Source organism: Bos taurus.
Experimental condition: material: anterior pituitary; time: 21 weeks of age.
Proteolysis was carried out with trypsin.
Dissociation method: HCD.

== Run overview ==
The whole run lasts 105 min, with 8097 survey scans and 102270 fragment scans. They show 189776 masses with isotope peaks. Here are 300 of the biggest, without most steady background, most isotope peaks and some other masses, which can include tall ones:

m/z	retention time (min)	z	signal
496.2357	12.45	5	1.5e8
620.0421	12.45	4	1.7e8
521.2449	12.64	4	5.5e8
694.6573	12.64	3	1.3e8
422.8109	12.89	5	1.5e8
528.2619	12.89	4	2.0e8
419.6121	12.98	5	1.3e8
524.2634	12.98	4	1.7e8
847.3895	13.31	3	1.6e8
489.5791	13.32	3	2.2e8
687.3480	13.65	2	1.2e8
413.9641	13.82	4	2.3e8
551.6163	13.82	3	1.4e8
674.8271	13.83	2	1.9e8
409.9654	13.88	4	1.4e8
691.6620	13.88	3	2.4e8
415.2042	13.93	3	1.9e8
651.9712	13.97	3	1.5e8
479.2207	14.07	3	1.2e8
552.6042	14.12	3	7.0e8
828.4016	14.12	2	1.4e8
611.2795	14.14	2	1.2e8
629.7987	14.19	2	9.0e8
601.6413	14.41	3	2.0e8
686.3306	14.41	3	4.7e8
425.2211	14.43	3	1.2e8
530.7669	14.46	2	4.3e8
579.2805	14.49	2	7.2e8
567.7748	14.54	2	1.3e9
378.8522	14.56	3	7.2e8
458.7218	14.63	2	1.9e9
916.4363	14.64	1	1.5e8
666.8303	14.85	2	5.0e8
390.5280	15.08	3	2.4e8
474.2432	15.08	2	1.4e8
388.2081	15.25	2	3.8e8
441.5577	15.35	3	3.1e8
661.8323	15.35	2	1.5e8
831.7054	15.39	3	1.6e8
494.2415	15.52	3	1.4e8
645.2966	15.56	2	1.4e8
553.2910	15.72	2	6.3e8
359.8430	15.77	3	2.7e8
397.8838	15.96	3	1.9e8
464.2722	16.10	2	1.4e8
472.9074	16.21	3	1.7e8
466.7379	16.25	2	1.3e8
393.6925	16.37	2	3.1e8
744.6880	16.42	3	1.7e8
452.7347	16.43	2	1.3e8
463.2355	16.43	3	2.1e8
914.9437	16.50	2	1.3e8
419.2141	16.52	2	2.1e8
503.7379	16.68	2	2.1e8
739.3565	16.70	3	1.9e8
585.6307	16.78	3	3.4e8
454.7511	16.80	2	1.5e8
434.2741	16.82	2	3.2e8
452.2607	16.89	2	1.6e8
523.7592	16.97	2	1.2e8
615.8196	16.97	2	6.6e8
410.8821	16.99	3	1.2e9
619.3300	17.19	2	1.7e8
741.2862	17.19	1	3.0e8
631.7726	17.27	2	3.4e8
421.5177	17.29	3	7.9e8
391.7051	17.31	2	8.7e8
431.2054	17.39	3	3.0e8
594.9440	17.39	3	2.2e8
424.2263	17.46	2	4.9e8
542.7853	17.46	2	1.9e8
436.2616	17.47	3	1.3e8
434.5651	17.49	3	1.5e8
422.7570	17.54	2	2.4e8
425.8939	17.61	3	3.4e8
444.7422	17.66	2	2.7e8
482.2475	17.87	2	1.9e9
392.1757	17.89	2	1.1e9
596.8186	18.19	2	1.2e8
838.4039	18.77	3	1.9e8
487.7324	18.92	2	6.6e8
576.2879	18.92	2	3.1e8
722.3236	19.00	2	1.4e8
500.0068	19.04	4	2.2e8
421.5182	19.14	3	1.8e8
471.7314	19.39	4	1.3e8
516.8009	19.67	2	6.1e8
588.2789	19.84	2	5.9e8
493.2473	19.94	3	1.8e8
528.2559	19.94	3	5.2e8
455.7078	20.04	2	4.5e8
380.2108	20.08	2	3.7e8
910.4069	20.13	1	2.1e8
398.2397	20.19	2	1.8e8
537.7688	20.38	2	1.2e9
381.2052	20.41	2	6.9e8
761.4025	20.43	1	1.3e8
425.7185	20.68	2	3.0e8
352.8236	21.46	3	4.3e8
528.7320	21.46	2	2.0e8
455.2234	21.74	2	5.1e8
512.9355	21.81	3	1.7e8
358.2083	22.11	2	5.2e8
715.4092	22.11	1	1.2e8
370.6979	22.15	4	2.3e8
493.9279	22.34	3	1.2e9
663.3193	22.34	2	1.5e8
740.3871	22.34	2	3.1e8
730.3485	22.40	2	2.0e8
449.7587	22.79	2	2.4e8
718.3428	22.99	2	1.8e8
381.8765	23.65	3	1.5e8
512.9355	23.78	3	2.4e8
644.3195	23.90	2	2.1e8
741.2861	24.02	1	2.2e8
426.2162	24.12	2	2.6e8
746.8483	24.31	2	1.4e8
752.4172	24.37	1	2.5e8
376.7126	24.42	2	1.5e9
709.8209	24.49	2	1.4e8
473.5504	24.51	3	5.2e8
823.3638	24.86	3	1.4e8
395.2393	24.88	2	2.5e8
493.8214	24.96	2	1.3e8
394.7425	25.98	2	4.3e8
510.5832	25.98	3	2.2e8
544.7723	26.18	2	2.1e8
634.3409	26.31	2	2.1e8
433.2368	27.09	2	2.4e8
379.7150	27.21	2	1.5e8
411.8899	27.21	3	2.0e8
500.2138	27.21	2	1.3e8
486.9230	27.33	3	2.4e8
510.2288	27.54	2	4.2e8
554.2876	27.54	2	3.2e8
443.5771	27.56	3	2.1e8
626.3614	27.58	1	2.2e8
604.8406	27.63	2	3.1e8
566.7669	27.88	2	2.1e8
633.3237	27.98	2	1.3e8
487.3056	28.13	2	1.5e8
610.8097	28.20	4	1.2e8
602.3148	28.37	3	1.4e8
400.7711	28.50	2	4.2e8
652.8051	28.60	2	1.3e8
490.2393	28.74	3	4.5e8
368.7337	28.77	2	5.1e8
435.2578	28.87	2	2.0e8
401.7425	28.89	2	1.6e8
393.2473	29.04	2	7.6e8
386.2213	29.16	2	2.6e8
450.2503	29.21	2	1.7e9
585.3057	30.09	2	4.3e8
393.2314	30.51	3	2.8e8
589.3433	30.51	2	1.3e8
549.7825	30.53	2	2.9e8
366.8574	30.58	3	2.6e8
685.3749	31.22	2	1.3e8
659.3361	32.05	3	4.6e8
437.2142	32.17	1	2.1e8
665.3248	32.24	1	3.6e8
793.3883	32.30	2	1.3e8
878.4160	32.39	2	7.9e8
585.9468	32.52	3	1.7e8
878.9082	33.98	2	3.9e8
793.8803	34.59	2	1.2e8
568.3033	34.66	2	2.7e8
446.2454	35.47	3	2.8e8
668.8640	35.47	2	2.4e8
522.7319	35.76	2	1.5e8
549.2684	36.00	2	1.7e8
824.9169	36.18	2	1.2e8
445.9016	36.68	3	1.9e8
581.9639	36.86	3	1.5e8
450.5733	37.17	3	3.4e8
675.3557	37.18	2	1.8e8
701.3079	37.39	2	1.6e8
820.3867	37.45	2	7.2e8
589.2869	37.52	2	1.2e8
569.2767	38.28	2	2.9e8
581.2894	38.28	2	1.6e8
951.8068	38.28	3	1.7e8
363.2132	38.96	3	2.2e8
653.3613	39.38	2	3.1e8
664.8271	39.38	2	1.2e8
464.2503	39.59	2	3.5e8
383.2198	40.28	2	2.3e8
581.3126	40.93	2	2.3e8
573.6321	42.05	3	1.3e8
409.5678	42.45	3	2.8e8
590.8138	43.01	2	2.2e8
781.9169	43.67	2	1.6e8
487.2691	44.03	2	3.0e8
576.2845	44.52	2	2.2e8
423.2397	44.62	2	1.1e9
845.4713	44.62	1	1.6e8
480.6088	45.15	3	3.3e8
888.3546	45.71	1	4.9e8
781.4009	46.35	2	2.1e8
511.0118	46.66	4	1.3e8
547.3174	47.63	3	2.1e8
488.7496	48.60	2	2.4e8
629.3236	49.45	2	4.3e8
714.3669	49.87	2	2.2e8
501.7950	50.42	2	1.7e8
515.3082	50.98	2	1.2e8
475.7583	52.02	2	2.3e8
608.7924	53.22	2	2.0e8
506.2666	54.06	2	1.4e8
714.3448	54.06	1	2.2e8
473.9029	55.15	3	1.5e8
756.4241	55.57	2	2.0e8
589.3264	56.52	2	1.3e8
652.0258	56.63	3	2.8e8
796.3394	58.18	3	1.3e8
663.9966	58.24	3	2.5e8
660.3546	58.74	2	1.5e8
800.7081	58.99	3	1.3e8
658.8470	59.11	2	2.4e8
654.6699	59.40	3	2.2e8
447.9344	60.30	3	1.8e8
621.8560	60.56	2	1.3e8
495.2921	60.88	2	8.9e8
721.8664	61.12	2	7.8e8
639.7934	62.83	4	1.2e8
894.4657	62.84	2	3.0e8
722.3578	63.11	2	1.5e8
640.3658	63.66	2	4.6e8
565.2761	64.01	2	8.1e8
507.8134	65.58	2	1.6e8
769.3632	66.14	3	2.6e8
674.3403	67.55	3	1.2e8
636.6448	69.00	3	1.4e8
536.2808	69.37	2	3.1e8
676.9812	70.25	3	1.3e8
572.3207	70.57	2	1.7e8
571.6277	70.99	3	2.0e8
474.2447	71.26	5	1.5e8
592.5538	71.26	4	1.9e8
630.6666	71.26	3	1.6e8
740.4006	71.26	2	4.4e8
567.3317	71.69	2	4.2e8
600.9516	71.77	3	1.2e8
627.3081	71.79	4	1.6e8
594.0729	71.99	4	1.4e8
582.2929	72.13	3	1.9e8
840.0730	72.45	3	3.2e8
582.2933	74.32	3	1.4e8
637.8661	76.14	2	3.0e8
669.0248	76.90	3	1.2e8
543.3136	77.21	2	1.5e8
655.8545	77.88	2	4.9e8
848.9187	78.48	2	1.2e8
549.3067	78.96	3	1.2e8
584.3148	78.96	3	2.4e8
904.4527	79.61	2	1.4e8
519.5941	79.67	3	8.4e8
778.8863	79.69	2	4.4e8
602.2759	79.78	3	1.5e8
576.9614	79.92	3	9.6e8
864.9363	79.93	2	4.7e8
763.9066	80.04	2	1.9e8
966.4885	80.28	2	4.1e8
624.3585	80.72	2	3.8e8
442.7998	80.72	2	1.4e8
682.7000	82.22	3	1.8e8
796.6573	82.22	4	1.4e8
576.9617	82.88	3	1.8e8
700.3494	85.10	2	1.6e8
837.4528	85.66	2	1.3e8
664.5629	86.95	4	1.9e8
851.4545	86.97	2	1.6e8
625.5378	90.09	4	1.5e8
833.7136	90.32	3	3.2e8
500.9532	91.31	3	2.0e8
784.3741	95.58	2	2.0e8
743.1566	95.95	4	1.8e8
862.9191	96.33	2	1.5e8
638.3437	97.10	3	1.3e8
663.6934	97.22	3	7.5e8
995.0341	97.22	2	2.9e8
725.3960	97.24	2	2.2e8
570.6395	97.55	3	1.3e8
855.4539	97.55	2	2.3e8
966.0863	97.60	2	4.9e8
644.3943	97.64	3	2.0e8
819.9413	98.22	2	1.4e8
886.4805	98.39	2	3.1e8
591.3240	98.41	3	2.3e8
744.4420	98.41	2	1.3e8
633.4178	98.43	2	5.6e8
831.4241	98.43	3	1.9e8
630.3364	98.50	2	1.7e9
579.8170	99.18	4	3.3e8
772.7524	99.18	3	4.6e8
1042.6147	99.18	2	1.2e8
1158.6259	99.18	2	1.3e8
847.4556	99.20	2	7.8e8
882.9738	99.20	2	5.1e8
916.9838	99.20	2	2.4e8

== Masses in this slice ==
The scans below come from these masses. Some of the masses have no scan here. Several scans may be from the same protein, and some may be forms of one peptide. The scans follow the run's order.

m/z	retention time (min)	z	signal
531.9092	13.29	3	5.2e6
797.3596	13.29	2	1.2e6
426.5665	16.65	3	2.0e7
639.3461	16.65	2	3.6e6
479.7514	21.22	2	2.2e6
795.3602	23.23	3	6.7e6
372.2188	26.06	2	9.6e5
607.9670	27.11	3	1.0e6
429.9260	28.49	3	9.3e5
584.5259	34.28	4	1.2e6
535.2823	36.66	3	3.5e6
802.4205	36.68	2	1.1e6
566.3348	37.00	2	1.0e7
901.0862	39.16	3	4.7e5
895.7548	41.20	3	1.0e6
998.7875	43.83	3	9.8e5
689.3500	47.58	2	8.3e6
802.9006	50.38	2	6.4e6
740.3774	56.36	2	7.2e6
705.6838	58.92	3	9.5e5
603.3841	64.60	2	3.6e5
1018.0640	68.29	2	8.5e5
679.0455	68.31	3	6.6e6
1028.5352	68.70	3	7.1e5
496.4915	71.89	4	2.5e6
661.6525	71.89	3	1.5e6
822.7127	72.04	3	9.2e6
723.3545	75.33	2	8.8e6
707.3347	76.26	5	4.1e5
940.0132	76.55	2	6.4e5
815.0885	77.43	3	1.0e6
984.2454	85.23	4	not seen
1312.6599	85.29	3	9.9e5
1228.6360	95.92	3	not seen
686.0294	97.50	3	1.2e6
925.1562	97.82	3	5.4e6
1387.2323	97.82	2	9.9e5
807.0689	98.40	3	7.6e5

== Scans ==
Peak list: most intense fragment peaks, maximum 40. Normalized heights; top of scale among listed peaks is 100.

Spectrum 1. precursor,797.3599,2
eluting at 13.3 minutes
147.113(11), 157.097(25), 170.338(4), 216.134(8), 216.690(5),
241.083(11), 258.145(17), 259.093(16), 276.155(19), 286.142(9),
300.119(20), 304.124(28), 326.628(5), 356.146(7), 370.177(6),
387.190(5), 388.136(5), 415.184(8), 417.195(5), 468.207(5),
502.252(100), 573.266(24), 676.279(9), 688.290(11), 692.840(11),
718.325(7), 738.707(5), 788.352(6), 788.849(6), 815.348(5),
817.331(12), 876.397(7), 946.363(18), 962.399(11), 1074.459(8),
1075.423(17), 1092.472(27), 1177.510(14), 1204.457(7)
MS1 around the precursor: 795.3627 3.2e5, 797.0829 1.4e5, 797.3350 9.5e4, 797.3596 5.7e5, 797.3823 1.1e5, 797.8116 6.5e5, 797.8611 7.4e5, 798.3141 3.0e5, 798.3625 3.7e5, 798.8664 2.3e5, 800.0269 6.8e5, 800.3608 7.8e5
Assignments:
  147.113 y1
  276.155 y2
  502.252 y4
  718.325 y6
  962.399 y8
  1177.510 y10
  417.195 b4
  876.397 b8
  1092.472 b10
  258.145 y2-H2O
  387.190 y3-H2O
  815.348 y7-H2O
  300.119 b3-H2O
  1074.459 b10-H2O
  788.352 precursor-H2O^2+
  788.849 precursor-NH3^2+
  216.134 internal-SK
  241.083 internal-EE-H2O
  259.093 internal-EE
  356.146 internal-PEE
Best hit: ETSVSKEDTDPEEK
ID confidence: 0.90
From: PC4 and SFRS1-interacting protein (PSIP1, Q8MJG1)

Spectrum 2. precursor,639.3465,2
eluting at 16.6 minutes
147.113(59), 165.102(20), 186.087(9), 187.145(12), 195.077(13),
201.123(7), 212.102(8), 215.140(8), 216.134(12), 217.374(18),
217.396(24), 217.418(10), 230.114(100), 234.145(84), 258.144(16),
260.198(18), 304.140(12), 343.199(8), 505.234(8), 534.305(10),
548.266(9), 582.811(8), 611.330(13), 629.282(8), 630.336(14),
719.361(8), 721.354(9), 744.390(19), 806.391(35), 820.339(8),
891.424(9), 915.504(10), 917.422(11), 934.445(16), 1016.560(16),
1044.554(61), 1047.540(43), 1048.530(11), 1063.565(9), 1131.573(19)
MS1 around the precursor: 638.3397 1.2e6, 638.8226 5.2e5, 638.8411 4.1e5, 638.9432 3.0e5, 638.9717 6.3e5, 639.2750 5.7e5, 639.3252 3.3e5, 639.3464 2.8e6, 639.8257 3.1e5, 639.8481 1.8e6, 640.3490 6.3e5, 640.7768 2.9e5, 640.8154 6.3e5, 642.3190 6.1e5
Assignments:
  147.113 y1
  234.145 y2
  548.266 y6
  744.390 y8
  1063.565 y10
  582.811 y11^2+
  215.140 b2
  534.305 b4
  915.504 b9
  1044.554 b10
  1131.573 b11
  216.134 y2-H2O
  187.145 a2
  1016.560 a10
  630.336 precursor-H2O^2+
  186.087 internal-AGG
Best hit: ITYRPVAGGESK
ID confidence: 0.99
From: Collagen alpha-1(XII) chain (COL12A1, F1N401)
Likely also present: TQIQSQESDLK [z=2] - b2 230.114, y2 260.198, b3 343.199, y6 719.361, y7 806.391, y8 934.445, y9 1047.540

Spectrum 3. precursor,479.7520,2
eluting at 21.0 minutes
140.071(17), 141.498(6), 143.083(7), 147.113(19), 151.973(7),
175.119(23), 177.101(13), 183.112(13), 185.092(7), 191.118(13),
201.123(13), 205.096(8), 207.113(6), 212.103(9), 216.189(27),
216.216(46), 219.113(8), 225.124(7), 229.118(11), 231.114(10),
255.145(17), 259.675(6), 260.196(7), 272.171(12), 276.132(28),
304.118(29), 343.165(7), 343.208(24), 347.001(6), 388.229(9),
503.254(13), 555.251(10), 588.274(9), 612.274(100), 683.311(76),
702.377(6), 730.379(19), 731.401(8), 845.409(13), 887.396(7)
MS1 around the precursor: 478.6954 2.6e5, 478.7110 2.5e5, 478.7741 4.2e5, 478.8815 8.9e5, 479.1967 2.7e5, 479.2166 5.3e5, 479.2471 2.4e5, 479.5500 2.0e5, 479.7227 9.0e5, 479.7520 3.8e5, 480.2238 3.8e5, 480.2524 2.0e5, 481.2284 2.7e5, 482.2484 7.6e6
Assignments:
  175.119 y1
  388.229 y3
  503.254 y4
  730.379 y6
  845.409 y7
  229.118 b2
  343.165 b3
  201.123 a2
Best hit: IDNLDVNR
ID confidence: 0.90
From: PC4 and SFRS1-interacting protein (PSIP1, Q8MJG1)

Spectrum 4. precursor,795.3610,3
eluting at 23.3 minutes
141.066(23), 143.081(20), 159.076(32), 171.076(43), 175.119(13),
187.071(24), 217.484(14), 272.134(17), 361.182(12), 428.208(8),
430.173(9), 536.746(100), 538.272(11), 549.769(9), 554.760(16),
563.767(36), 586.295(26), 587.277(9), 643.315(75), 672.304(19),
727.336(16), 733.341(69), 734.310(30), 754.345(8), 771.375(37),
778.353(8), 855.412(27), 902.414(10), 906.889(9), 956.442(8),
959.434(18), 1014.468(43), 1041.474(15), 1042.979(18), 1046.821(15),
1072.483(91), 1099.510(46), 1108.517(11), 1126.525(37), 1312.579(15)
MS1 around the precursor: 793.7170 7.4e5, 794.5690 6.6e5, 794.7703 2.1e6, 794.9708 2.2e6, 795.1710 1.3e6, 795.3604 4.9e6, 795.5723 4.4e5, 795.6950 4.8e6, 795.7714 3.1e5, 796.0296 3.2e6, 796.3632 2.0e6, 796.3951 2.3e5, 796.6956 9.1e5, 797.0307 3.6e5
Assignments:
  175.119 y1
  361.182 y3
  586.295 y5
  643.315 y6
  771.375 y7
  902.414 y8
  959.434 y9
  1072.483 y10
  536.746 y10^2+
  672.304 y13^2+
  1014.468 y20^2+
  1042.979 y21^2+
  1099.510 y22^2+
  733.341 y22^3+
  187.071 b2
  1041.474 b11
  1312.579 b14
  754.345 y7-NH3
  159.076 a2
  143.081 internal-P(ox)G-CO
  171.076 internal-P(ox)G
  430.173 internal-P(ox)GMQ
  538.272 internal-P(ox)GPGGR
Best hit: GEP(ox)GPGGRP(ox)GFP(ox)GTP(ox)GMQGPQGER
ID confidence: 0.35
Close rivals: GEP(ox)GP(ox)GGRPGFP(ox)GTP(ox)GMQGPQGER - 0.35
The site of the modification is ambiguous.
From: Collagen alpha-1(XII) chain (COL12A1, F1N401), if the peptide is right

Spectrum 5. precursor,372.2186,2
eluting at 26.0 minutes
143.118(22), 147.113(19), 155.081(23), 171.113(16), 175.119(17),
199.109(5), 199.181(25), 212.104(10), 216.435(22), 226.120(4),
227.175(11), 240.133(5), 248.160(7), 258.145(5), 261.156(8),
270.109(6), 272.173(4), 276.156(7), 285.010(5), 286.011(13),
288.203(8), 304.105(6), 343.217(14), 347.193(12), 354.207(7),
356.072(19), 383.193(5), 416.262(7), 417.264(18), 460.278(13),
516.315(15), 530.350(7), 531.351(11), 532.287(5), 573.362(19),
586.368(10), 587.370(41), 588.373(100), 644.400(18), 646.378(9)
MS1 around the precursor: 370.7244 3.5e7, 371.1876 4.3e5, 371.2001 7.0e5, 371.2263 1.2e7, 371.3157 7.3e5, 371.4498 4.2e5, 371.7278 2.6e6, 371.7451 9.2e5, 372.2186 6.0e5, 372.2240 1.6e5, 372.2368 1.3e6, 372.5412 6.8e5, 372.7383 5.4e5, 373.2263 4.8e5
Assignments:
  147.113 y1
  248.160 y2
  646.378 y6
  155.081 b2
  270.109 b3
  383.193 b4
Best hit: PGDLITK
ID confidence: 0.85
From: Collagen alpha-1(XII) chain (COL12A1, F1N401)

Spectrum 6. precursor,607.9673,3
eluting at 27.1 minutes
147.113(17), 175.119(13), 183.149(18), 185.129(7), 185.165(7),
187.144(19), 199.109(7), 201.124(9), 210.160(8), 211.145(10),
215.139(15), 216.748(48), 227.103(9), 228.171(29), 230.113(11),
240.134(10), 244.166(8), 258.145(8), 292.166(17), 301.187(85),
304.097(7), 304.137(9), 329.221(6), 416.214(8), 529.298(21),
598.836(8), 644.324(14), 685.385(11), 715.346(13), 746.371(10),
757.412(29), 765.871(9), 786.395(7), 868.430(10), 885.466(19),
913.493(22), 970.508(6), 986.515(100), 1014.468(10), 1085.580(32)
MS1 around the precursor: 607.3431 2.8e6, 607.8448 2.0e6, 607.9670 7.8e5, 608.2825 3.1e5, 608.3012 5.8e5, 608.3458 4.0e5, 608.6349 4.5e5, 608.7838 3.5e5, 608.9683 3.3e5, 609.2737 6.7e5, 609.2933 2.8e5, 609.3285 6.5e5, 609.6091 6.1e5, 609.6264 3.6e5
Assignments:
  175.119 y1
  746.371 y6
  715.346 y12^2+
  765.871 y13^2+
  292.166 b2
Best hit: YKTPEEEAKEVEVDR
ID confidence: 0.90
From: Collagen alpha-1(XII) chain (COL12A1, F1N401)
Likely also present: KVTQLDLDGPK [z=2] - y1 147.113, b2 228.171, y2 244.166, y3 301.187, b3 329.221, y4 416.214, y5 529.298, y6 644.324, y7 757.412, y8 885.466, y9 986.515, y10 1085.580

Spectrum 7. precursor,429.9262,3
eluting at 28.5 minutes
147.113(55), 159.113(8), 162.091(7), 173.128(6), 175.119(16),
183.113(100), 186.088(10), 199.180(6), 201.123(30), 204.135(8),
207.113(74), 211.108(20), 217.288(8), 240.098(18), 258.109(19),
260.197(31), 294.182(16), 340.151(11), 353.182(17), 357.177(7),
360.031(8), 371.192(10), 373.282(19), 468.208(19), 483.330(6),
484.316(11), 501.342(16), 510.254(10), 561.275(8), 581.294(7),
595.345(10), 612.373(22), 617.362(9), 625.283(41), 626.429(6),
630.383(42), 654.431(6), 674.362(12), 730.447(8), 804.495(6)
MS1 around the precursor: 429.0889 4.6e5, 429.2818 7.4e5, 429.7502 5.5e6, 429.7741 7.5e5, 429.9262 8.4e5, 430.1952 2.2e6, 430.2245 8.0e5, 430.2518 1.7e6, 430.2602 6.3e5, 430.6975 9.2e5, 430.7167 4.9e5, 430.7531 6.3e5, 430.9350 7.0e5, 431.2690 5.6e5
Assignments:
  175.119 y1
  804.495 y7
  159.113 a2
Best hit: VSPTVTSTVLKR
ID confidence: 0.60
From: Collagen alpha-1(XII) chain (COL12A1, F1N401), if the peptide is right

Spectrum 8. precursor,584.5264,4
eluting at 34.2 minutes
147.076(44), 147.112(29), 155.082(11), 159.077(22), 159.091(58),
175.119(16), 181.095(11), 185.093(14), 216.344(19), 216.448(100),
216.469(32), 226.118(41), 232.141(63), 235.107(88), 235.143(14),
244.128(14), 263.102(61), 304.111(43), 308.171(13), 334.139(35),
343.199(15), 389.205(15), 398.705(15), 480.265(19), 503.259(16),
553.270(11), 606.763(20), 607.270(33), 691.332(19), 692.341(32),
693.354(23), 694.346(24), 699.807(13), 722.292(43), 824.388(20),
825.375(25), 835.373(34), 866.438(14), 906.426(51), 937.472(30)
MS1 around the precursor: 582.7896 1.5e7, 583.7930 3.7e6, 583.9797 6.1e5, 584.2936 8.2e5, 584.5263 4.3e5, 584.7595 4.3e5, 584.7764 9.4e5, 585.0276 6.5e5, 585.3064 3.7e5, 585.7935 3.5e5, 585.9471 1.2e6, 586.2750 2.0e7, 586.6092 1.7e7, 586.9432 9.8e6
Assignments:
  175.119 y1
  232.141 y2
  503.259 y4
  606.763 y10^2+
  699.807 y11^2+
  866.438 b8
  937.472 b9
  389.205 b7-H2O^2+
  553.270 b10-H2O^2+
  159.091 immonium W
Best hit: HIRDSVSAAWNTYDTDRDGR
ID confidence: 0.90
From: Reticulocalbin-3 (RCN3, Q2KJ39)

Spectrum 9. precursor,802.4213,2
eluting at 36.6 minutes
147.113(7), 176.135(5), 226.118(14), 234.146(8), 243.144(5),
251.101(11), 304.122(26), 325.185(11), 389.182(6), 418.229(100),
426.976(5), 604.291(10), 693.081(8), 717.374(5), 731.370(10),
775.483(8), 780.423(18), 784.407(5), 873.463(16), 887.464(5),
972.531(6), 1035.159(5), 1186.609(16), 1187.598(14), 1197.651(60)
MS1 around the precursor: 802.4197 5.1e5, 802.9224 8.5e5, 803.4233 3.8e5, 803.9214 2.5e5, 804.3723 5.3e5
Assignments:
  147.113 y1
  234.146 y2
  418.229 y4
  604.291 y6
  717.374 y7
  873.463 y9
  972.531 y10
  1197.651 y12
  731.370 b6
  887.464 b8
  1186.609 b11
  389.182 b3-H2O
  251.101 a2
  226.118 internal-PQ
  325.185 internal-PQV
Best hit: DYKPQVGVIADPSSK
ID confidence: 0.99
From: Collagen alpha-1(XII) chain (COL12A1, F1N401)

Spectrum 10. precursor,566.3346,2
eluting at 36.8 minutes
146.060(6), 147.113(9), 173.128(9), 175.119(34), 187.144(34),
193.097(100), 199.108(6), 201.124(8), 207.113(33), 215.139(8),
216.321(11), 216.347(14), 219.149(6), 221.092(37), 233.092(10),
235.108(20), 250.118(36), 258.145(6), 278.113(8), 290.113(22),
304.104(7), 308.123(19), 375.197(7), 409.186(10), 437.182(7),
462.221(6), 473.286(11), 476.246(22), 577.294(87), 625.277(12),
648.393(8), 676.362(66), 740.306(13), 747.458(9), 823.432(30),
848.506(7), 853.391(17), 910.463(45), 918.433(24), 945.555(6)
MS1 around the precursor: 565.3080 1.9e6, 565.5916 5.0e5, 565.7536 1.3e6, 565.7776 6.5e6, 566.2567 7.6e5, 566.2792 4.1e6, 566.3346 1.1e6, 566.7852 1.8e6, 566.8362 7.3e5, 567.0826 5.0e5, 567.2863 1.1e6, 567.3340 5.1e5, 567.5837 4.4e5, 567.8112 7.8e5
Assignments:
  147.113 y1
  648.393 y6
  747.458 y7
  848.506 y8
  945.555 y9
  473.286 y9^2+
Best hit: VSPTVTSTVLK
ID confidence: 0.90
From: Collagen alpha-1(XII) chain (COL12A1, F1N401)
Likely also present: GYSFVTTAER [z=2] - y1 175.119, b2 221.092, b3 308.123, y3 375.197, y4 476.246, y5 577.294, y6 676.362, y7 823.432, y8 910.463

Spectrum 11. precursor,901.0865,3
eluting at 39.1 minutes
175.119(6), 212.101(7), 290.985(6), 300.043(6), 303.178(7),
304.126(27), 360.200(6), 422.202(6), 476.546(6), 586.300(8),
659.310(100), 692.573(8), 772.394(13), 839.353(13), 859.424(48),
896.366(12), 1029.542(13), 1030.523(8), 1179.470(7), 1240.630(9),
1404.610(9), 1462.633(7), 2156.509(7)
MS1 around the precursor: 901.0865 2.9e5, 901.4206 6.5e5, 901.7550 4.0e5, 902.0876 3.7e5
Assignments:
  175.119 y1
  360.200 y3
  659.310 y6
  772.394 y7
  859.424 y8
  1029.542 y10
  1240.630 y12
  839.353 b9
  896.366 b10
  1179.470 b13
  1404.610 b15
  212.101 internal-PN
Best hit: GDTGPP(ox)GP(ox)QGP(ox)P(ox)GPQGPNGLSIP(ox)GEQGR
ID confidence: 0.10
Close rivals: GDTGPP(ox)GP(ox)QGPP(ox)GP(ox)QGPNGLSIP(ox)GEQGR - 0.10; GDTGP(ox)P(ox)GPQGP(ox)P(ox)GPQGPNGLSIP(ox)GEQGR - 0.10; GDTGP(ox)P(ox)GPQGPP(ox)GP(ox)QGPNGLSIP(ox)GEQGR - 0.10
The site of the modification is ambiguous.
From: Collagen alpha-1(XII) chain (COL12A1, F1N401), if the peptide is right

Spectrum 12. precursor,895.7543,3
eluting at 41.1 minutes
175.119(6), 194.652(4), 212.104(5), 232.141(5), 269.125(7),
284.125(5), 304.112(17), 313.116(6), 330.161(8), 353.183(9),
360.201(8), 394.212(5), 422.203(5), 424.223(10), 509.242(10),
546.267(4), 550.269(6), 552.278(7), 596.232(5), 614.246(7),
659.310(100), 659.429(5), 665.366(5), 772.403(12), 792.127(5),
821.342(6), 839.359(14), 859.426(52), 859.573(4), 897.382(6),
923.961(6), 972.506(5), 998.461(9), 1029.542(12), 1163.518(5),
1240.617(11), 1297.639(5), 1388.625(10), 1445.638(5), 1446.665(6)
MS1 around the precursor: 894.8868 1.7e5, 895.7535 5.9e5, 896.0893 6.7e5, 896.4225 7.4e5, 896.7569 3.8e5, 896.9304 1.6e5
Assignments:
  175.119 y1
  232.141 y2
  360.201 y3
  546.267 y5
  659.310 y6
  330.161 y6^2+
  772.403 y7
  859.426 y8
  972.506 y9
  1029.542 y10
  1240.617 y12
  1297.639 y13
  923.961 y19^2+
  614.246 b7
  839.359 b9
  1163.518 b13
  1388.625 b15
  1445.638 b16
  313.116 b4-H2O
  596.232 b7-H2O
  821.342 b9-H2O
  212.104 internal-PN
  269.125 internal-GPN
  284.125 internal-GP(ox)P(ox)
  509.242 internal-P(ox)P(ox)GPQ
  550.269 internal-P(ox)GPQGP
Best hit: GDTGP(ox)P(ox)GPQGPP(ox)GPQGPNGLSIP(ox)GEQGR
ID confidence: 0.65
From: Collagen alpha-1(XII) chain (COL12A1, F1N401), if the peptide is right

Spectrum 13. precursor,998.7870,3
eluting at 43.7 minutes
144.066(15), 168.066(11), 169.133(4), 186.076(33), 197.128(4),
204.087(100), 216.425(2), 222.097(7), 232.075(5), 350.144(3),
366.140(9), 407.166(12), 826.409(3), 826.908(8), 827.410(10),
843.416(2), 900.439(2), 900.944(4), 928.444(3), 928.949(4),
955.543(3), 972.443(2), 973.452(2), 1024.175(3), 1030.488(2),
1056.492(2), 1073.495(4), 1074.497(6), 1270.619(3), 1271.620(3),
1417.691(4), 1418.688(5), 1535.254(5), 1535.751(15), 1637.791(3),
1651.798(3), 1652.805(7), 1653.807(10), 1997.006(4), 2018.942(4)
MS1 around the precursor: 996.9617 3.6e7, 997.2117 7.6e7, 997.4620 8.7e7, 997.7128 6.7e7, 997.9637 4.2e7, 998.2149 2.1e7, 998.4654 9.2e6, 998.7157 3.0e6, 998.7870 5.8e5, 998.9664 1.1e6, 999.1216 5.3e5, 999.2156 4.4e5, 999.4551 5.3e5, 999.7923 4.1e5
Assignments:
  928.444 y17^2+
  1074.497 y19^2+
  2018.942 b20
  928.949 y17^2+ iso1
Best hit: GQPGYPSSAEYSQPSRAPSAYHHSSESK with an M+2 precursor
ID confidence: 0.60
From: Bassoon presynaptic cytomatrix protein (BSN, E1BMN9), if the peptide is right

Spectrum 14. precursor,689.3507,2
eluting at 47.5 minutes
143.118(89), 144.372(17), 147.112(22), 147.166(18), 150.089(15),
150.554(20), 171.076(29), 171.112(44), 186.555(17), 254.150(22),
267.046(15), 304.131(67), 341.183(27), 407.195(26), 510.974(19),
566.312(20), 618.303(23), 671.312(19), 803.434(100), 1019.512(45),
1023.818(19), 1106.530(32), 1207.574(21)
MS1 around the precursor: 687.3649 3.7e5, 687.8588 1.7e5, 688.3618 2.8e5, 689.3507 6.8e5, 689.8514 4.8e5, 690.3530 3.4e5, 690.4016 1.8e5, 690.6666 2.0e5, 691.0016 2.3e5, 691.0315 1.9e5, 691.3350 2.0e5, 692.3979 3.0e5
Assignments:
  147.112 y1
  407.195 y3
  803.434 y7
  1019.512 y9
  1106.530 y10
  1207.574 y11
  171.112 b2
  254.150 b3-H2O
  341.183 b4-H2O
  143.118 a2
Best hit: GLTSSEPVSIMEK
ID confidence: 0.99
From: Collagen alpha-1(XII) chain (COL12A1, F1N401)

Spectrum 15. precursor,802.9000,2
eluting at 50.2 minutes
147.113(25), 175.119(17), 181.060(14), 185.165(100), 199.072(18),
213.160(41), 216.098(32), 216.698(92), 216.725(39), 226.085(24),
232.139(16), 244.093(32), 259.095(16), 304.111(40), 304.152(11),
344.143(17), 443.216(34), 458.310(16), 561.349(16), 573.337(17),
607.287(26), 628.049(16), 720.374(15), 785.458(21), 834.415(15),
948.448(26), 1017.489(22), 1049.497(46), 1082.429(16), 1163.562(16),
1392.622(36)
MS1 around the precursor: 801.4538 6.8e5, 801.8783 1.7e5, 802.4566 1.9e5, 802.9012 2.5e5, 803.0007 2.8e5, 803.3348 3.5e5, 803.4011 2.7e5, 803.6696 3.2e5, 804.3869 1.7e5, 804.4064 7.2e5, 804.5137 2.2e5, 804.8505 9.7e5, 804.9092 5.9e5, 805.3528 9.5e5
Assignments:
  147.113 y1
  607.287 y5
  720.374 y6
  834.415 y7
  948.448 y8
  1049.497 y9
  1392.622 y12
  213.160 b2
  443.216 b4
  185.165 a2
  216.098 internal-TN
  344.143 internal-DDL
Best hit: IVDDLTNNLC(cam)NSVK
ID confidence: 0.99
From: Collagen alpha-1(XII) chain (COL12A1, F1N401)

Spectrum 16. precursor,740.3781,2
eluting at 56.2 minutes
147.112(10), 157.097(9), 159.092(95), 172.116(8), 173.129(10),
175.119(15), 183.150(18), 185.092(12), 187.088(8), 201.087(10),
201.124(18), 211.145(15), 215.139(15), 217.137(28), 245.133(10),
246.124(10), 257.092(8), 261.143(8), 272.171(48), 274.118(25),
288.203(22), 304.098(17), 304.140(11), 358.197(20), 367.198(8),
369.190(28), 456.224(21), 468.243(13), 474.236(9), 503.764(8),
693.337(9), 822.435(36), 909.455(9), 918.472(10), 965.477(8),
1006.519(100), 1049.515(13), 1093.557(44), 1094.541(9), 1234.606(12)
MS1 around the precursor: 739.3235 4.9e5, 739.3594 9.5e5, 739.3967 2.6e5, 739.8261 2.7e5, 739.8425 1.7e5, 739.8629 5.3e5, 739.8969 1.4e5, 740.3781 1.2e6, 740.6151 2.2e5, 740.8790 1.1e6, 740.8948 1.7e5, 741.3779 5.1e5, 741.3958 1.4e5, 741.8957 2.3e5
Assignments:
  147.112 y1
  367.198 y3
  468.243 y4
  822.435 y8
  909.455 y9
  1006.519 y10
  503.764 y10^2+
  1093.557 y11
  201.124 b2
  474.236 b4
  369.190 b3-H2O
  456.224 b4-H2O
  173.129 a2
  157.097 internal-SP-CO
  185.092 internal-SP
  246.124 internal-SW-CO
  274.118 internal-SW
  159.092 immonium W
Best hit: LSWSPSPSAVTGYK
ID confidence: 0.99
From: Collagen alpha-1(XII) chain (COL12A1, F1N401)

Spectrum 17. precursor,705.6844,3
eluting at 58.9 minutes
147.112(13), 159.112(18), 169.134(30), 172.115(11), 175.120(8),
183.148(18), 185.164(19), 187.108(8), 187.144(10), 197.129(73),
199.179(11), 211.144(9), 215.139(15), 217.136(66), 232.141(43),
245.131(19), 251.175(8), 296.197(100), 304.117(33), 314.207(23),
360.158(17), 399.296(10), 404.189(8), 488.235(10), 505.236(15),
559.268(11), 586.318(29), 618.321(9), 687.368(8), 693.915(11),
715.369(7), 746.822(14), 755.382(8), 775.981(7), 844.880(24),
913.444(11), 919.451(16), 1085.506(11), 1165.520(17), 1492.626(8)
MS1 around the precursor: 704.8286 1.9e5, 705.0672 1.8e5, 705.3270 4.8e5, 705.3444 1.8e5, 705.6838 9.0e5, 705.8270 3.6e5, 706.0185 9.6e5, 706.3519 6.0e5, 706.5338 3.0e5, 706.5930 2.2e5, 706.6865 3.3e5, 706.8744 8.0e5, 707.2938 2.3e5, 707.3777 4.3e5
Assignments:
  175.120 y1
  232.141 y2
  404.189 y4
  505.236 y5
  618.321 y6
  755.382 y7
  913.444 y9
  1085.506 y11
  1492.626 y14
  746.822 y14^2+
  844.880 y16^2+
  215.139 b2
  314.207 b3
  197.129 b2-H2O
  296.197 b3-H2O
  187.144 a2
  183.148 internal-IP-CO
  211.144 internal-IP
Best hit: ITVIPVYEDGDGTHLTGN(deam)GR
ID confidence: 0.99
From: Collagen alpha-1(XII) chain (COL12A1, F1N401)

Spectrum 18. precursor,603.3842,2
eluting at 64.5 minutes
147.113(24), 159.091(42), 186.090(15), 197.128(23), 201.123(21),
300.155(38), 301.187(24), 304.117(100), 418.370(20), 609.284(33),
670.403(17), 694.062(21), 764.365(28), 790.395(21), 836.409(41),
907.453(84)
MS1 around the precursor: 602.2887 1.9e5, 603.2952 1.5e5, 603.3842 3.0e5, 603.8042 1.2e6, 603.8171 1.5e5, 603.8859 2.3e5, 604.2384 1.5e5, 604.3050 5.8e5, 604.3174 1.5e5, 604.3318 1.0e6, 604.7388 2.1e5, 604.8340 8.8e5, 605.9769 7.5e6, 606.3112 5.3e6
Assignments:
  147.113 y1
  301.187 y3
  197.128 b2
Best hit: VPILLIQQPGK
ID confidence: 0.90
From: POP1 homolog, ribonuclease P/MRP subunit (POP1, E1BF14)

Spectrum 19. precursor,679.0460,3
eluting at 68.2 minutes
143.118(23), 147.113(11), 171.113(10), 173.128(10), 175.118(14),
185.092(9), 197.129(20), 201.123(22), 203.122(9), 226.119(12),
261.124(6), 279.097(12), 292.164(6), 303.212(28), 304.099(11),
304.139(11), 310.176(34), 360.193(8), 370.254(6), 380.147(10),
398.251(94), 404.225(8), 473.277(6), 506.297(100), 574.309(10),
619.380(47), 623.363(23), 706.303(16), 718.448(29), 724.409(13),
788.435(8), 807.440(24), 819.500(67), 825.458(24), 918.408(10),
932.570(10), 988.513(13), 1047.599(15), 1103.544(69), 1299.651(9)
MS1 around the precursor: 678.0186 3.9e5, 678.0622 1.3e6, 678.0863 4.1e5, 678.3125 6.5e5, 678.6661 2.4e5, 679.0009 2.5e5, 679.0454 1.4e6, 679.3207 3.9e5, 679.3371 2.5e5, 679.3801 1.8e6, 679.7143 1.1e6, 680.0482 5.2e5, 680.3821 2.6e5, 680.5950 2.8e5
Assignments:
  147.113 y1
  310.176 y2
  506.297 y4
  619.380 y5
  718.448 y6
  819.500 y7
  932.570 y8
  1047.599 y9
  398.251 b3
  623.363 b5
  724.409 b6
  825.458 b7
  988.513 b8
  1103.544 b9
  292.164 y2-H2O
  807.440 b7-H2O
  404.225 b7-H2O^2+
  1299.651 b11-H2O
  370.254 a3
  173.128 internal-TV-CO
  197.129 internal-PV
  201.123 internal-TV
  226.119 internal-QP
  279.097 internal-YD
  360.193 internal-PVY
  380.147 internal-TYD
  473.277 internal-LPVY
  706.303 internal-PQTTYD
Best hit: RLQPQTTYDITVLPVYK
ID confidence: 0.99
From: Collagen alpha-1(XII) chain (COL12A1, F1N401)

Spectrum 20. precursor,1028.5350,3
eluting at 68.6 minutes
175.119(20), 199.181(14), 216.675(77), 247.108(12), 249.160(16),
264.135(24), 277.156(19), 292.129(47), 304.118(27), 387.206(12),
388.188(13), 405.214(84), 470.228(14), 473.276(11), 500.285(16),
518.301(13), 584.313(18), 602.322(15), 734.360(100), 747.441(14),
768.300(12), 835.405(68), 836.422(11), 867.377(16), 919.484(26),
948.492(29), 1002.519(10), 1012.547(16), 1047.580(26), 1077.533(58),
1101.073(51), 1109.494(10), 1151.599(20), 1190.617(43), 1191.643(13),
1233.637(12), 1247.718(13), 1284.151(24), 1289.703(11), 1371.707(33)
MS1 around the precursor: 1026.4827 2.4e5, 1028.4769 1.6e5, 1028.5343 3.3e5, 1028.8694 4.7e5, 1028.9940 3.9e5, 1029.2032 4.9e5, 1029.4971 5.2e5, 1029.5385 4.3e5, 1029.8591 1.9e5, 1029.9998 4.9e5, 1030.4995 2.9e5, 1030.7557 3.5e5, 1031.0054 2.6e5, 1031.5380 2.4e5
Assignments:
  175.119 y1
  747.441 y7
  919.484 y9
  1047.580 y10
  1101.073 y22^2+
  1151.599 y23^2+
  292.129 b2
  405.214 b3
  518.301 b4
  387.206 b3-H2O
  388.188 b3-NH3
  500.285 b4-H2O
  602.322 b5-NH3
  1190.617 b11-NH3
  264.135 a2
  249.160 internal-YL-CO
  277.156 internal-YL
Best hit: QYLITYTPVAGGDTQEVTVKGDTASTVLR
ID confidence: 0.90
From: Collagen alpha-1(XII) chain (COL12A1, F1N401)

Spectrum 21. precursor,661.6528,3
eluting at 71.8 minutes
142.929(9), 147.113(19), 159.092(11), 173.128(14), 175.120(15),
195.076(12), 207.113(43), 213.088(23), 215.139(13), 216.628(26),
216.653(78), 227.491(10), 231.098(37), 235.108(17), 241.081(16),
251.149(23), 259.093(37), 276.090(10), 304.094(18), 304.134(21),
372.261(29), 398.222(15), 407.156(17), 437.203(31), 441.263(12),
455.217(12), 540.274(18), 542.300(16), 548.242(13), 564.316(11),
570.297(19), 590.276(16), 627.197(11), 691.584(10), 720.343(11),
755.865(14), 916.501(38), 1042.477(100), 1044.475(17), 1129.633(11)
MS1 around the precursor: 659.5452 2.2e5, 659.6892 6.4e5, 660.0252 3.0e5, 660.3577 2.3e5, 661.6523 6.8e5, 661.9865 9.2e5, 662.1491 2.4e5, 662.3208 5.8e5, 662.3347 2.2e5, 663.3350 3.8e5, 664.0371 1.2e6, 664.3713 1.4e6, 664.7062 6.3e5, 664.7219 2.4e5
Assignments:
  175.120 y1
  540.274 y4
  1042.477 y8
  590.276 y9^2+
  720.343 y11^2+
  755.865 y12^2+
  259.093 b2
  241.081 b2-H2O
  455.217 b4-H2O
  231.098 a2
  398.222 internal-FLH
Best hit: EELTAFLHPEEFPHMR
ID confidence: 0.90
From: Reticulocalbin-3 (RCN3, Q2KJ39)

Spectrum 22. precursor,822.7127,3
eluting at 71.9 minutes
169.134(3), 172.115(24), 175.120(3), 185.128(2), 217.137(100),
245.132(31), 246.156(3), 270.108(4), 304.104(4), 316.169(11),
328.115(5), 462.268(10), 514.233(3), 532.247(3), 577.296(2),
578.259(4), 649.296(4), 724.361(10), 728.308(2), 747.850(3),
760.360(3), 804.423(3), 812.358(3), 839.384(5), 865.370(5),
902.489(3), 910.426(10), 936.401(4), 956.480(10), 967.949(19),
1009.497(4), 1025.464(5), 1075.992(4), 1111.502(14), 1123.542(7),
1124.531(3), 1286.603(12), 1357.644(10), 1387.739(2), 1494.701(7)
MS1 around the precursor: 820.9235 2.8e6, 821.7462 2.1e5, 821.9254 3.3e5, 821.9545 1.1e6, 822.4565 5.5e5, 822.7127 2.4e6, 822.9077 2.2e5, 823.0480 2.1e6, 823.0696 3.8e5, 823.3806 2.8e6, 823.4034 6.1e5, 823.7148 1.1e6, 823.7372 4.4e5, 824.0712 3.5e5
Assignments:
  175.120 y1
  462.268 y4
  577.296 y5
  724.361 y6
  839.384 y7
  910.426 y8
  1009.497 y9
  1123.542 y10
  1286.603 y11
  1357.644 y12
  1494.701 y13
  747.850 y13^2+
  967.949 y17^2+
  1025.464 y18^2+
  1075.992 y19^2+
  1111.502 y20^2+
  245.132 b2
  316.169 b3
  532.247 b5
  514.233 b5-H2O
  217.137 a2
  185.128 internal-IA
  328.115 internal-DPD
  578.259 internal-PDDIH
  649.296 internal-PDDIHA
Best hit: MIATDPDDIHAYNVADFDSLSR
ID confidence: 0.99
From: Collagen alpha-1(XII) chain (COL12A1, F1N401)

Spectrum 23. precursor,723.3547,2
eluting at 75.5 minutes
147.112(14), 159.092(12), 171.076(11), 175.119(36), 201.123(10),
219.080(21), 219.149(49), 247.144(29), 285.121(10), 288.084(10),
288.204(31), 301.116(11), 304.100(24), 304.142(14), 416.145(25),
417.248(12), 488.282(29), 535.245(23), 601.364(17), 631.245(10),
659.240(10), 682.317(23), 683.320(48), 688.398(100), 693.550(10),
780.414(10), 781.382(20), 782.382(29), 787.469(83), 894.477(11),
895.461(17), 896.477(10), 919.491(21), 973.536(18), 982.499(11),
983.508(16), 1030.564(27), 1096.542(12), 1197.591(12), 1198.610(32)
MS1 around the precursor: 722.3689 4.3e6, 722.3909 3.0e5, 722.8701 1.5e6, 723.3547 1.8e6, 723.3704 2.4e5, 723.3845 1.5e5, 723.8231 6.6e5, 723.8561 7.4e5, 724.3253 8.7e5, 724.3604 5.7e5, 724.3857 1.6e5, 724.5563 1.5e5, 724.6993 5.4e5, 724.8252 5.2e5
Assignments:
  175.119 y1
  288.204 y2
  417.248 y3
  488.282 y4
  601.364 y5
  688.398 y6
  787.469 y7
  973.536 y8
  1030.564 y9
  301.116 b4
  416.145 b5
  659.240 b7
  631.245 a7
  201.123 internal-SL
  288.084 internal-DGD
  159.092 immonium W
Best hit: AGDGDGWVSLAELR
ID confidence: 0.99
From: Reticulocalbin-3 (RCN3, Q2KJ39)

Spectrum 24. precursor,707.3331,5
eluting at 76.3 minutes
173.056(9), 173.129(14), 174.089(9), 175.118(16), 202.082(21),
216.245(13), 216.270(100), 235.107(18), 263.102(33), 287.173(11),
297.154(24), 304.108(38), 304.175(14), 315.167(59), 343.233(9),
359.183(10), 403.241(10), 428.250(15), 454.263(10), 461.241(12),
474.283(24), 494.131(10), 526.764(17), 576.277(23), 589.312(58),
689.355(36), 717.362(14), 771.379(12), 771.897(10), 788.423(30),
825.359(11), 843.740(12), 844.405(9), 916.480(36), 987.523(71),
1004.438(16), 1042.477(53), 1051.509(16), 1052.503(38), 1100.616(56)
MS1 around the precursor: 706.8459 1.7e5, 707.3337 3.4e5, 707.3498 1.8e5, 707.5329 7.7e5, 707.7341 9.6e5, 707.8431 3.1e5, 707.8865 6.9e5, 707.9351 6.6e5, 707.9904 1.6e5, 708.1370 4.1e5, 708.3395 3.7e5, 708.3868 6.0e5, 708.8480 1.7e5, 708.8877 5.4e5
Assignments:
  175.118 y1
  1042.477 y8
  843.740 y21^3+
  304.175 b2
  403.241 b3
  474.283 b4
  589.312 b5
  717.362 b6
  359.183 b6^2+
  1004.438 b9
Best hit: FRVADQDGDSMATREELTAFLHPEEFPHMR
ID confidence: 0.90
From: Reticulocalbin-3 (RCN3, Q2KJ39)
Likely also present: NSILAQVLDQSAR [z=2] - b2 202.082, b3 315.167, b4 428.250, y6 689.355, y7 788.423, y8 916.480, y9 987.523

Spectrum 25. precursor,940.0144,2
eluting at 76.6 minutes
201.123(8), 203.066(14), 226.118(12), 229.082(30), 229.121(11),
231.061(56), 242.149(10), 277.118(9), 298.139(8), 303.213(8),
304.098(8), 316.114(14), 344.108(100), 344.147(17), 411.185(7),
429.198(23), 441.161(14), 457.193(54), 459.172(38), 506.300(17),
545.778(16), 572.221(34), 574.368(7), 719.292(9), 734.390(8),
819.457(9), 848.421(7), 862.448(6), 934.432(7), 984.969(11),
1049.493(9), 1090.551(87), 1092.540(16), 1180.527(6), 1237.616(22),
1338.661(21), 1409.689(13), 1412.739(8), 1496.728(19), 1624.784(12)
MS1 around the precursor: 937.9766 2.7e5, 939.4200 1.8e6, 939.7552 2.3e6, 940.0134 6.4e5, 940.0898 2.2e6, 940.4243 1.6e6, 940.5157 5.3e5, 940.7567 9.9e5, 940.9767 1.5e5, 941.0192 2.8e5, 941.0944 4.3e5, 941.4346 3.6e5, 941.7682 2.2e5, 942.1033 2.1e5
Assignments:
  506.300 y4
  819.457 y14^2+
  242.149 b2
Best hit: LQPQTTYDITVLPVYK
ID confidence: 0.60
From: Collagen alpha-1(XII) chain (COL12A1, F1N401), if the peptide is right

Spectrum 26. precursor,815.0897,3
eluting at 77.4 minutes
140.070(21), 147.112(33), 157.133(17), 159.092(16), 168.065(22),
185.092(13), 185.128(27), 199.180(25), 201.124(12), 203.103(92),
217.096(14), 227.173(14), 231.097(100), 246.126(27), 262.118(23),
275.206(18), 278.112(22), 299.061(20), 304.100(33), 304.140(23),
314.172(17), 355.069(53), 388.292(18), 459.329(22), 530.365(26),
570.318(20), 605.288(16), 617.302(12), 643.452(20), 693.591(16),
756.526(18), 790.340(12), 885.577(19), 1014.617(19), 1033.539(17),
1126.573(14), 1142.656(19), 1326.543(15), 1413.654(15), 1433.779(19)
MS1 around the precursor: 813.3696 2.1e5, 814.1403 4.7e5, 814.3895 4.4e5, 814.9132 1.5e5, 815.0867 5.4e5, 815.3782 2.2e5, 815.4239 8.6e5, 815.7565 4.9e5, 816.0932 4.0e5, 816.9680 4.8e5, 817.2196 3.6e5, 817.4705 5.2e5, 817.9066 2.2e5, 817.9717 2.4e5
Assignments:
  147.112 y1
  275.206 y2
  388.292 y3
  459.329 y4
  530.365 y5
  643.452 y6
  756.526 y7
  885.577 y8
  1014.617 y9
  1142.656 y10
  1433.779 y12
  1033.539 y17^2+
  231.097 b2
  605.288 b5
  203.103 a2
  157.133 internal-LA-CO
  185.128 internal-LA
  199.180 internal-LL-CO
  227.173 internal-LL
  262.118 internal-FN
Best hit: TEFNLNQYYQQEELLAAIKK
ID confidence: 0.99
From: Collagen alpha-1(XII) chain (COL12A1, F1N401)

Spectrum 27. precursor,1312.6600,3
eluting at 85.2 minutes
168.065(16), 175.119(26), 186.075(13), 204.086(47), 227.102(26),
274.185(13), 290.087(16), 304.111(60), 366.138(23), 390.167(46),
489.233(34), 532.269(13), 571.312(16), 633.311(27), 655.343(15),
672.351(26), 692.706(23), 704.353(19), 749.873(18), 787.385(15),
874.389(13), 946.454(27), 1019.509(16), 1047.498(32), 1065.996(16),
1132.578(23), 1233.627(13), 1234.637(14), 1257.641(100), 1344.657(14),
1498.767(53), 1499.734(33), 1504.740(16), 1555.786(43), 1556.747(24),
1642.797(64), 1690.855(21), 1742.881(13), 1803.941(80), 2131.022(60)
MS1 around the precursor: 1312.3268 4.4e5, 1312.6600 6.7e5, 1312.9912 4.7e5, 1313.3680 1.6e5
Assignments:
  175.119 y1
  274.185 y2
  532.269 y4
  633.311 y5
  704.353 y6
  946.454 y9
  1047.498 y10
  1257.641 y12
  1344.657 y13
  1498.767 y15
  749.873 y15^2+
  1555.786 y16
  1642.797 y17
  2131.022 y21
  1065.996 y21^2+
  571.312 b5
  672.351 b6
  1504.740 b13
  1690.855 b15
  1803.941 b16
  787.385 b14-H2O^2+
  227.102 internal-PE
  390.167 internal-PEY
  489.233 internal-PEYV
Best hit: TLENLTPDTKYEVSVIPEYVSGPGSPLTGNAATEEVR with an M+2 precursor
ID confidence: 0.90
From: Collagen alpha-1(XII) chain (COL12A1, F1N401)

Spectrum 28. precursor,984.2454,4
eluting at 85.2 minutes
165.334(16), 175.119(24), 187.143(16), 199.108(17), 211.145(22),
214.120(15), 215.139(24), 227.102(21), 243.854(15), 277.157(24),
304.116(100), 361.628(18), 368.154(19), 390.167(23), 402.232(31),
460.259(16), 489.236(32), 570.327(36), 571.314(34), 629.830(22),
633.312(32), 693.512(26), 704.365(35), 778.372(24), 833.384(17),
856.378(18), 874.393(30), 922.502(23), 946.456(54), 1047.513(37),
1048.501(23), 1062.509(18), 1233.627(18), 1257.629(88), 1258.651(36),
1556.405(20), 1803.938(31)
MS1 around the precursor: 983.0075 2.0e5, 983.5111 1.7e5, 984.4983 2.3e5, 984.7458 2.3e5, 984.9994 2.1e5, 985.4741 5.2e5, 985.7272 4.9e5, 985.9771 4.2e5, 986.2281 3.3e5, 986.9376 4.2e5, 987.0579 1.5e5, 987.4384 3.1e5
Assignments:
  175.119 y1
  633.312 y5
  704.365 y6
  946.456 y9
  1047.513 y10
  1257.629 y12
  215.139 b2
  571.314 b5
  1803.938 b16
  1258.651 b11-H2O
  629.830 b11-H2O^2+
  187.143 a2
  199.108 internal-TP
  211.145 internal-IP
  227.102 internal-PE
  390.167 internal-PEY
  489.236 internal-PEYV
Best hit: TLENLTPDTKYEVSVIPEYVSGPGSPLTGNAATEEVR
ID confidence: 0.90
From: Collagen alpha-1(XII) chain (COL12A1, F1N401)

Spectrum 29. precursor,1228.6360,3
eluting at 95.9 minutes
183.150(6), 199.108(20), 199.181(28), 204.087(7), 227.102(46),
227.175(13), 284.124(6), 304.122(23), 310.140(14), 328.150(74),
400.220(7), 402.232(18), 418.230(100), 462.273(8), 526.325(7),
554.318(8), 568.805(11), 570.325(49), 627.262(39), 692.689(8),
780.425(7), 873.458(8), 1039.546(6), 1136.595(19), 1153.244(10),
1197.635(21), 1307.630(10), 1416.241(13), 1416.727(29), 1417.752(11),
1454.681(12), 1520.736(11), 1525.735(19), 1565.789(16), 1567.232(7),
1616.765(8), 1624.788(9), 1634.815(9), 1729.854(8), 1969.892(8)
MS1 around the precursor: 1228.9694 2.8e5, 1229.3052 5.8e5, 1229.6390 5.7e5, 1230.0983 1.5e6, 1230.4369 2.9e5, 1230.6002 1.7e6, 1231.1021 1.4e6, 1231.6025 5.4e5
Against scan 9, this peptide measures about 2080.06 Da heavier. Recurring here: that scan's y4, y9 and y12.
Assignments:
  418.230 y4
  873.458 y9
  1197.635 y12
  1416.241 y25^2+
  1565.789 y28^2+
  1153.244 y31^3+
  227.175 b2
  554.318 b5
  400.220 y4-H2O
  199.181 a2
  526.325 a5
  284.124 internal-ADP
  310.140 internal-PET-H2O
  328.150 internal-PET
  627.262 internal-PETPSD
Best hit: LLPETPSDPFAIWQITDRDYKPQVGVIADPSSK
ID confidence: 0.60
From: Collagen alpha-1(XII) chain (COL12A1, F1N401), if the peptide is right

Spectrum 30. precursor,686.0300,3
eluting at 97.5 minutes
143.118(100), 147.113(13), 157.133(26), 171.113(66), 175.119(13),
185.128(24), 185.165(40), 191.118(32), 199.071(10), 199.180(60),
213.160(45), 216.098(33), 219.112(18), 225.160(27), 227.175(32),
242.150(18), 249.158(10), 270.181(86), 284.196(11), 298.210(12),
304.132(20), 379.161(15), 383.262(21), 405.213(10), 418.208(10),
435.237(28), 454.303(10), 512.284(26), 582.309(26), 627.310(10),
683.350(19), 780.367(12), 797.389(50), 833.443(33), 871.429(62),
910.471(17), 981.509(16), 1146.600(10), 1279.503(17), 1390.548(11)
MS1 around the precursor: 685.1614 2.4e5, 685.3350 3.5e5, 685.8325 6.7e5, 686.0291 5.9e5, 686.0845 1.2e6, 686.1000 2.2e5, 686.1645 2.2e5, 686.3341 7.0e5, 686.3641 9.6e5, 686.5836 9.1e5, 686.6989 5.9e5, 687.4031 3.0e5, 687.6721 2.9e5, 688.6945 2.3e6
Assignments:
  175.119 y1
  435.237 y3
  582.309 y4
  683.350 y5
  797.389 y6
  910.471 y7
  981.509 y8
  833.443 b7
  1146.600 b10
  418.208 y3-NH3
  780.367 y6-NH3
Best hit: FTKVEDIIEAINTFPYR
ID confidence: 0.99
From: Collagen alpha-1(XII) chain (COL12A1, F1N401)

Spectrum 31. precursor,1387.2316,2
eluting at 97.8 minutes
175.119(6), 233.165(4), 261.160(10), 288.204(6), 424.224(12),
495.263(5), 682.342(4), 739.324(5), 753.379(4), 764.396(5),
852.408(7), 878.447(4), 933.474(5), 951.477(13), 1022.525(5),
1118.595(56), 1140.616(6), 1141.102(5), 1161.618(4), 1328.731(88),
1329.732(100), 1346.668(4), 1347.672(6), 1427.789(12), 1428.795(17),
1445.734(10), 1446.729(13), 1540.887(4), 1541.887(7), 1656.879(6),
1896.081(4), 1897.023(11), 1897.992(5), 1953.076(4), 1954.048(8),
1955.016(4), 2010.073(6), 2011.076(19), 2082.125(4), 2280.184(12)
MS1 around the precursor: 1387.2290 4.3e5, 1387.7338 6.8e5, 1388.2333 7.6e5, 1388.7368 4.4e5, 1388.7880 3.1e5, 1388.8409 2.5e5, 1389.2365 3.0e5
Assignments:
  175.119 y1
  288.204 y2
  1118.595 y10
  1328.731 y12
  1427.789 y13
  1540.887 y14
  2010.073 y19
  261.160 b2
  424.224 b3
  495.263 b4
  764.396 b7
  878.447 b9
  1346.668 b13
  1445.734 b14
  233.165 a2
  1329.732 y12 iso1
  1347.672 b13 iso1
  1428.795 y13 iso1
  1446.729 b14 iso1
  1541.887 y14 iso1
Best hit: LFYAPTAGGPEELVPIPGNTNYAILR
ID confidence: 0.90
From: Collagen alpha-1(XII) chain (COL12A1, F1N401)

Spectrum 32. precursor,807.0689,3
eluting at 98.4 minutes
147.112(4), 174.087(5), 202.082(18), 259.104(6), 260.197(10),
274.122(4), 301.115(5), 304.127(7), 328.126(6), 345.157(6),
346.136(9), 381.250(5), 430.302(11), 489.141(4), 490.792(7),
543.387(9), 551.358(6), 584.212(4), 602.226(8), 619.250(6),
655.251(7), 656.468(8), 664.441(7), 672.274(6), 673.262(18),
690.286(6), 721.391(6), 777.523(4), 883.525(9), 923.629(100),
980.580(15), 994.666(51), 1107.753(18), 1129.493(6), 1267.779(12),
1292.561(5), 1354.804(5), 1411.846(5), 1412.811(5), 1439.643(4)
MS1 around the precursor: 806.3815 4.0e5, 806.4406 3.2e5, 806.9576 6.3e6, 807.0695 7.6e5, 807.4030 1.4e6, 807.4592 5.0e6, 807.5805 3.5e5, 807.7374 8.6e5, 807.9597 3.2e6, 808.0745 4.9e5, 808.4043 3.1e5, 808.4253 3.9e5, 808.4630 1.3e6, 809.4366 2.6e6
Assignments:
  147.112 y1
  260.197 y2
  883.525 y8
  980.580 y9
  490.792 y9^2+
  1129.493 b9
  1292.561 b10
  1439.643 b11
  346.136 b3-H2O
Best hit: FSEAEHWLEYFPPLAVQDLK
ID confidence: 0.90
From: Leucine--tRNA ligase, cytoplasmic (LARS1, A0A3S5ZPT9)
Likely also present: NSGSC(cam)LAPAVIIGLLK [z=2] - b2 202.082, b3 259.104, y4 430.302, y5 543.387, b6 619.250, y6 656.468, b7 690.286, y9 923.629, y10 994.666, y11 1107.753, y12 1267.779

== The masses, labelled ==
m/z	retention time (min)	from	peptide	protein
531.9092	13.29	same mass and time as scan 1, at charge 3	ETSVSKEDTDPEEK	PSIP1
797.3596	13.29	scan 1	ETSVSKEDTDPEEK	PSIP1
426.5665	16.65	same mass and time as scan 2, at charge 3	ITYRPVAGGESK	COL12A1
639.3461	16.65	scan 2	ITYRPVAGGESK	COL12A1
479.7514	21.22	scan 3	IDNLDVNR	PSIP1
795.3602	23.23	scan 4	GEP(ox)GPGGRP(ox)GFP(ox)GTP(ox)GMQGPQGER (only a guess)	COL12A1, if the peptide is right
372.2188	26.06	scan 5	PGDLITK	COL12A1
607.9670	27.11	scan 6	YKTPEEEAKEVEVDR	COL12A1
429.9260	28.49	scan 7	VSPTVTSTVLKR (uncertain)	COL12A1, if the peptide is right
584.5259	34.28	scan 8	HIRDSVSAAWNTYDTDRDGR	RCN3
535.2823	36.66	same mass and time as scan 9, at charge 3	DYKPQVGVIADPSSK	COL12A1
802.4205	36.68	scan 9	DYKPQVGVIADPSSK	COL12A1
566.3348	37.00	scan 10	VSPTVTSTVLK	COL12A1
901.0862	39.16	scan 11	GDTGPP(ox)GP(ox)QGP(ox)P(ox)GPQGPNGLSIP(ox)GEQGR (only a guess)	COL12A1, if the peptide is right
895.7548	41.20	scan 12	GDTGP(ox)P(ox)GPQGPP(ox)GPQGPNGLSIP(ox)GEQGR (uncertain)	COL12A1, if the peptide is right
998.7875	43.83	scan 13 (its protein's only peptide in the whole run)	GQPGYPSSAEYSQPSRAPSAYHHSSESK with an M+2 precursor (uncertain)	BSN, if the peptide is right (rests on one peptide)
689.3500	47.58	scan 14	GLTSSEPVSIMEK	COL12A1
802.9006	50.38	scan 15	IVDDLTNNLC(cam)NSVK	COL12A1
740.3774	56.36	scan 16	LSWSPSPSAVTGYK	COL12A1
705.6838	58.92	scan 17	ITVIPVYEDGDGTHLTGN(deam)GR	COL12A1
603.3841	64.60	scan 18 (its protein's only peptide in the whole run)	VPILLIQQPGK	POP1 (rests on one peptide)
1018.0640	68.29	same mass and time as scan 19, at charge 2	RLQPQTTYDITVLPVYK	COL12A1
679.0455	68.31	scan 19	RLQPQTTYDITVLPVYK	COL12A1
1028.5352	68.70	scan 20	QYLITYTPVAGGDTQEVTVKGDTASTVLR	COL12A1
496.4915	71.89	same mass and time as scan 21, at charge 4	EELTAFLHPEEFPHMR	RCN3
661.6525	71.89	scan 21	EELTAFLHPEEFPHMR	RCN3
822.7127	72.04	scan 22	MIATDPDDIHAYNVADFDSLSR	COL12A1
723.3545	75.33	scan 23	AGDGDGWVSLAELR	RCN3
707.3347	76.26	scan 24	FRVADQDGDSMATREELTAFLHPEEFPHMR	RCN3
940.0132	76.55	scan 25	LQPQTTYDITVLPVYK (uncertain)	COL12A1, if the peptide is right
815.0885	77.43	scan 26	TEFNLNQYYQQEELLAAIKK	COL12A1
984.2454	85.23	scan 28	TLENLTPDTKYEVSVIPEYVSGPGSPLTGNAATEEVR	COL12A1
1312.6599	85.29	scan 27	TLENLTPDTKYEVSVIPEYVSGPGSPLTGNAATEEVR with an M+2 precursor	COL12A1
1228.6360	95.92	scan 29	LLPETPSDPFAIWQITDRDYKPQVGVIADPSSK (uncertain)	COL12A1, if the peptide is right
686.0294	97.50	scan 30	FTKVEDIIEAINTFPYR	COL12A1
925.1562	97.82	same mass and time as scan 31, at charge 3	LFYAPTAGGPEELVPIPGNTNYAILR	COL12A1
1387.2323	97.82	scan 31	LFYAPTAGGPEELVPIPGNTNYAILR	COL12A1
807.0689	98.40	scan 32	FSEAEHWLEYFPPLAVQDLK	LARS1

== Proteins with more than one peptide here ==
- Scans 1 and 3: 2 peptides of PC4 and SFRS1-interacting protein (PSIP1, Q8MJG1). These scans cover residues 114-127 and 365-372 of its 530 residues.
- Scans 2, 5, 6, 9, 10, 14, 15, 16, 17, 19, 20, 22, 26, 27, 28, 30 and 31: 16 peptides of Collagen alpha-1(XII) chain (COL12A1, F1N401). These scans cover residues 190-209, 352-365, 409-421, 497-513, 755-766, 778-814, 843-871, 908-914, 1043-1070, 1345-1380, 1600-1614, 1878-1903, 2095-2114 and 2605-2619 of its 3065 residues. Scans 4, 7, 11, 12, 25 and 29 may belong here too.
- Scans 8, 21, 23 and 24: 4 peptides of Reticulocalbin-3 (RCN3, Q2KJ39). These scans cover residues 90-103, 113-132 and 172-201 of its 328 residues.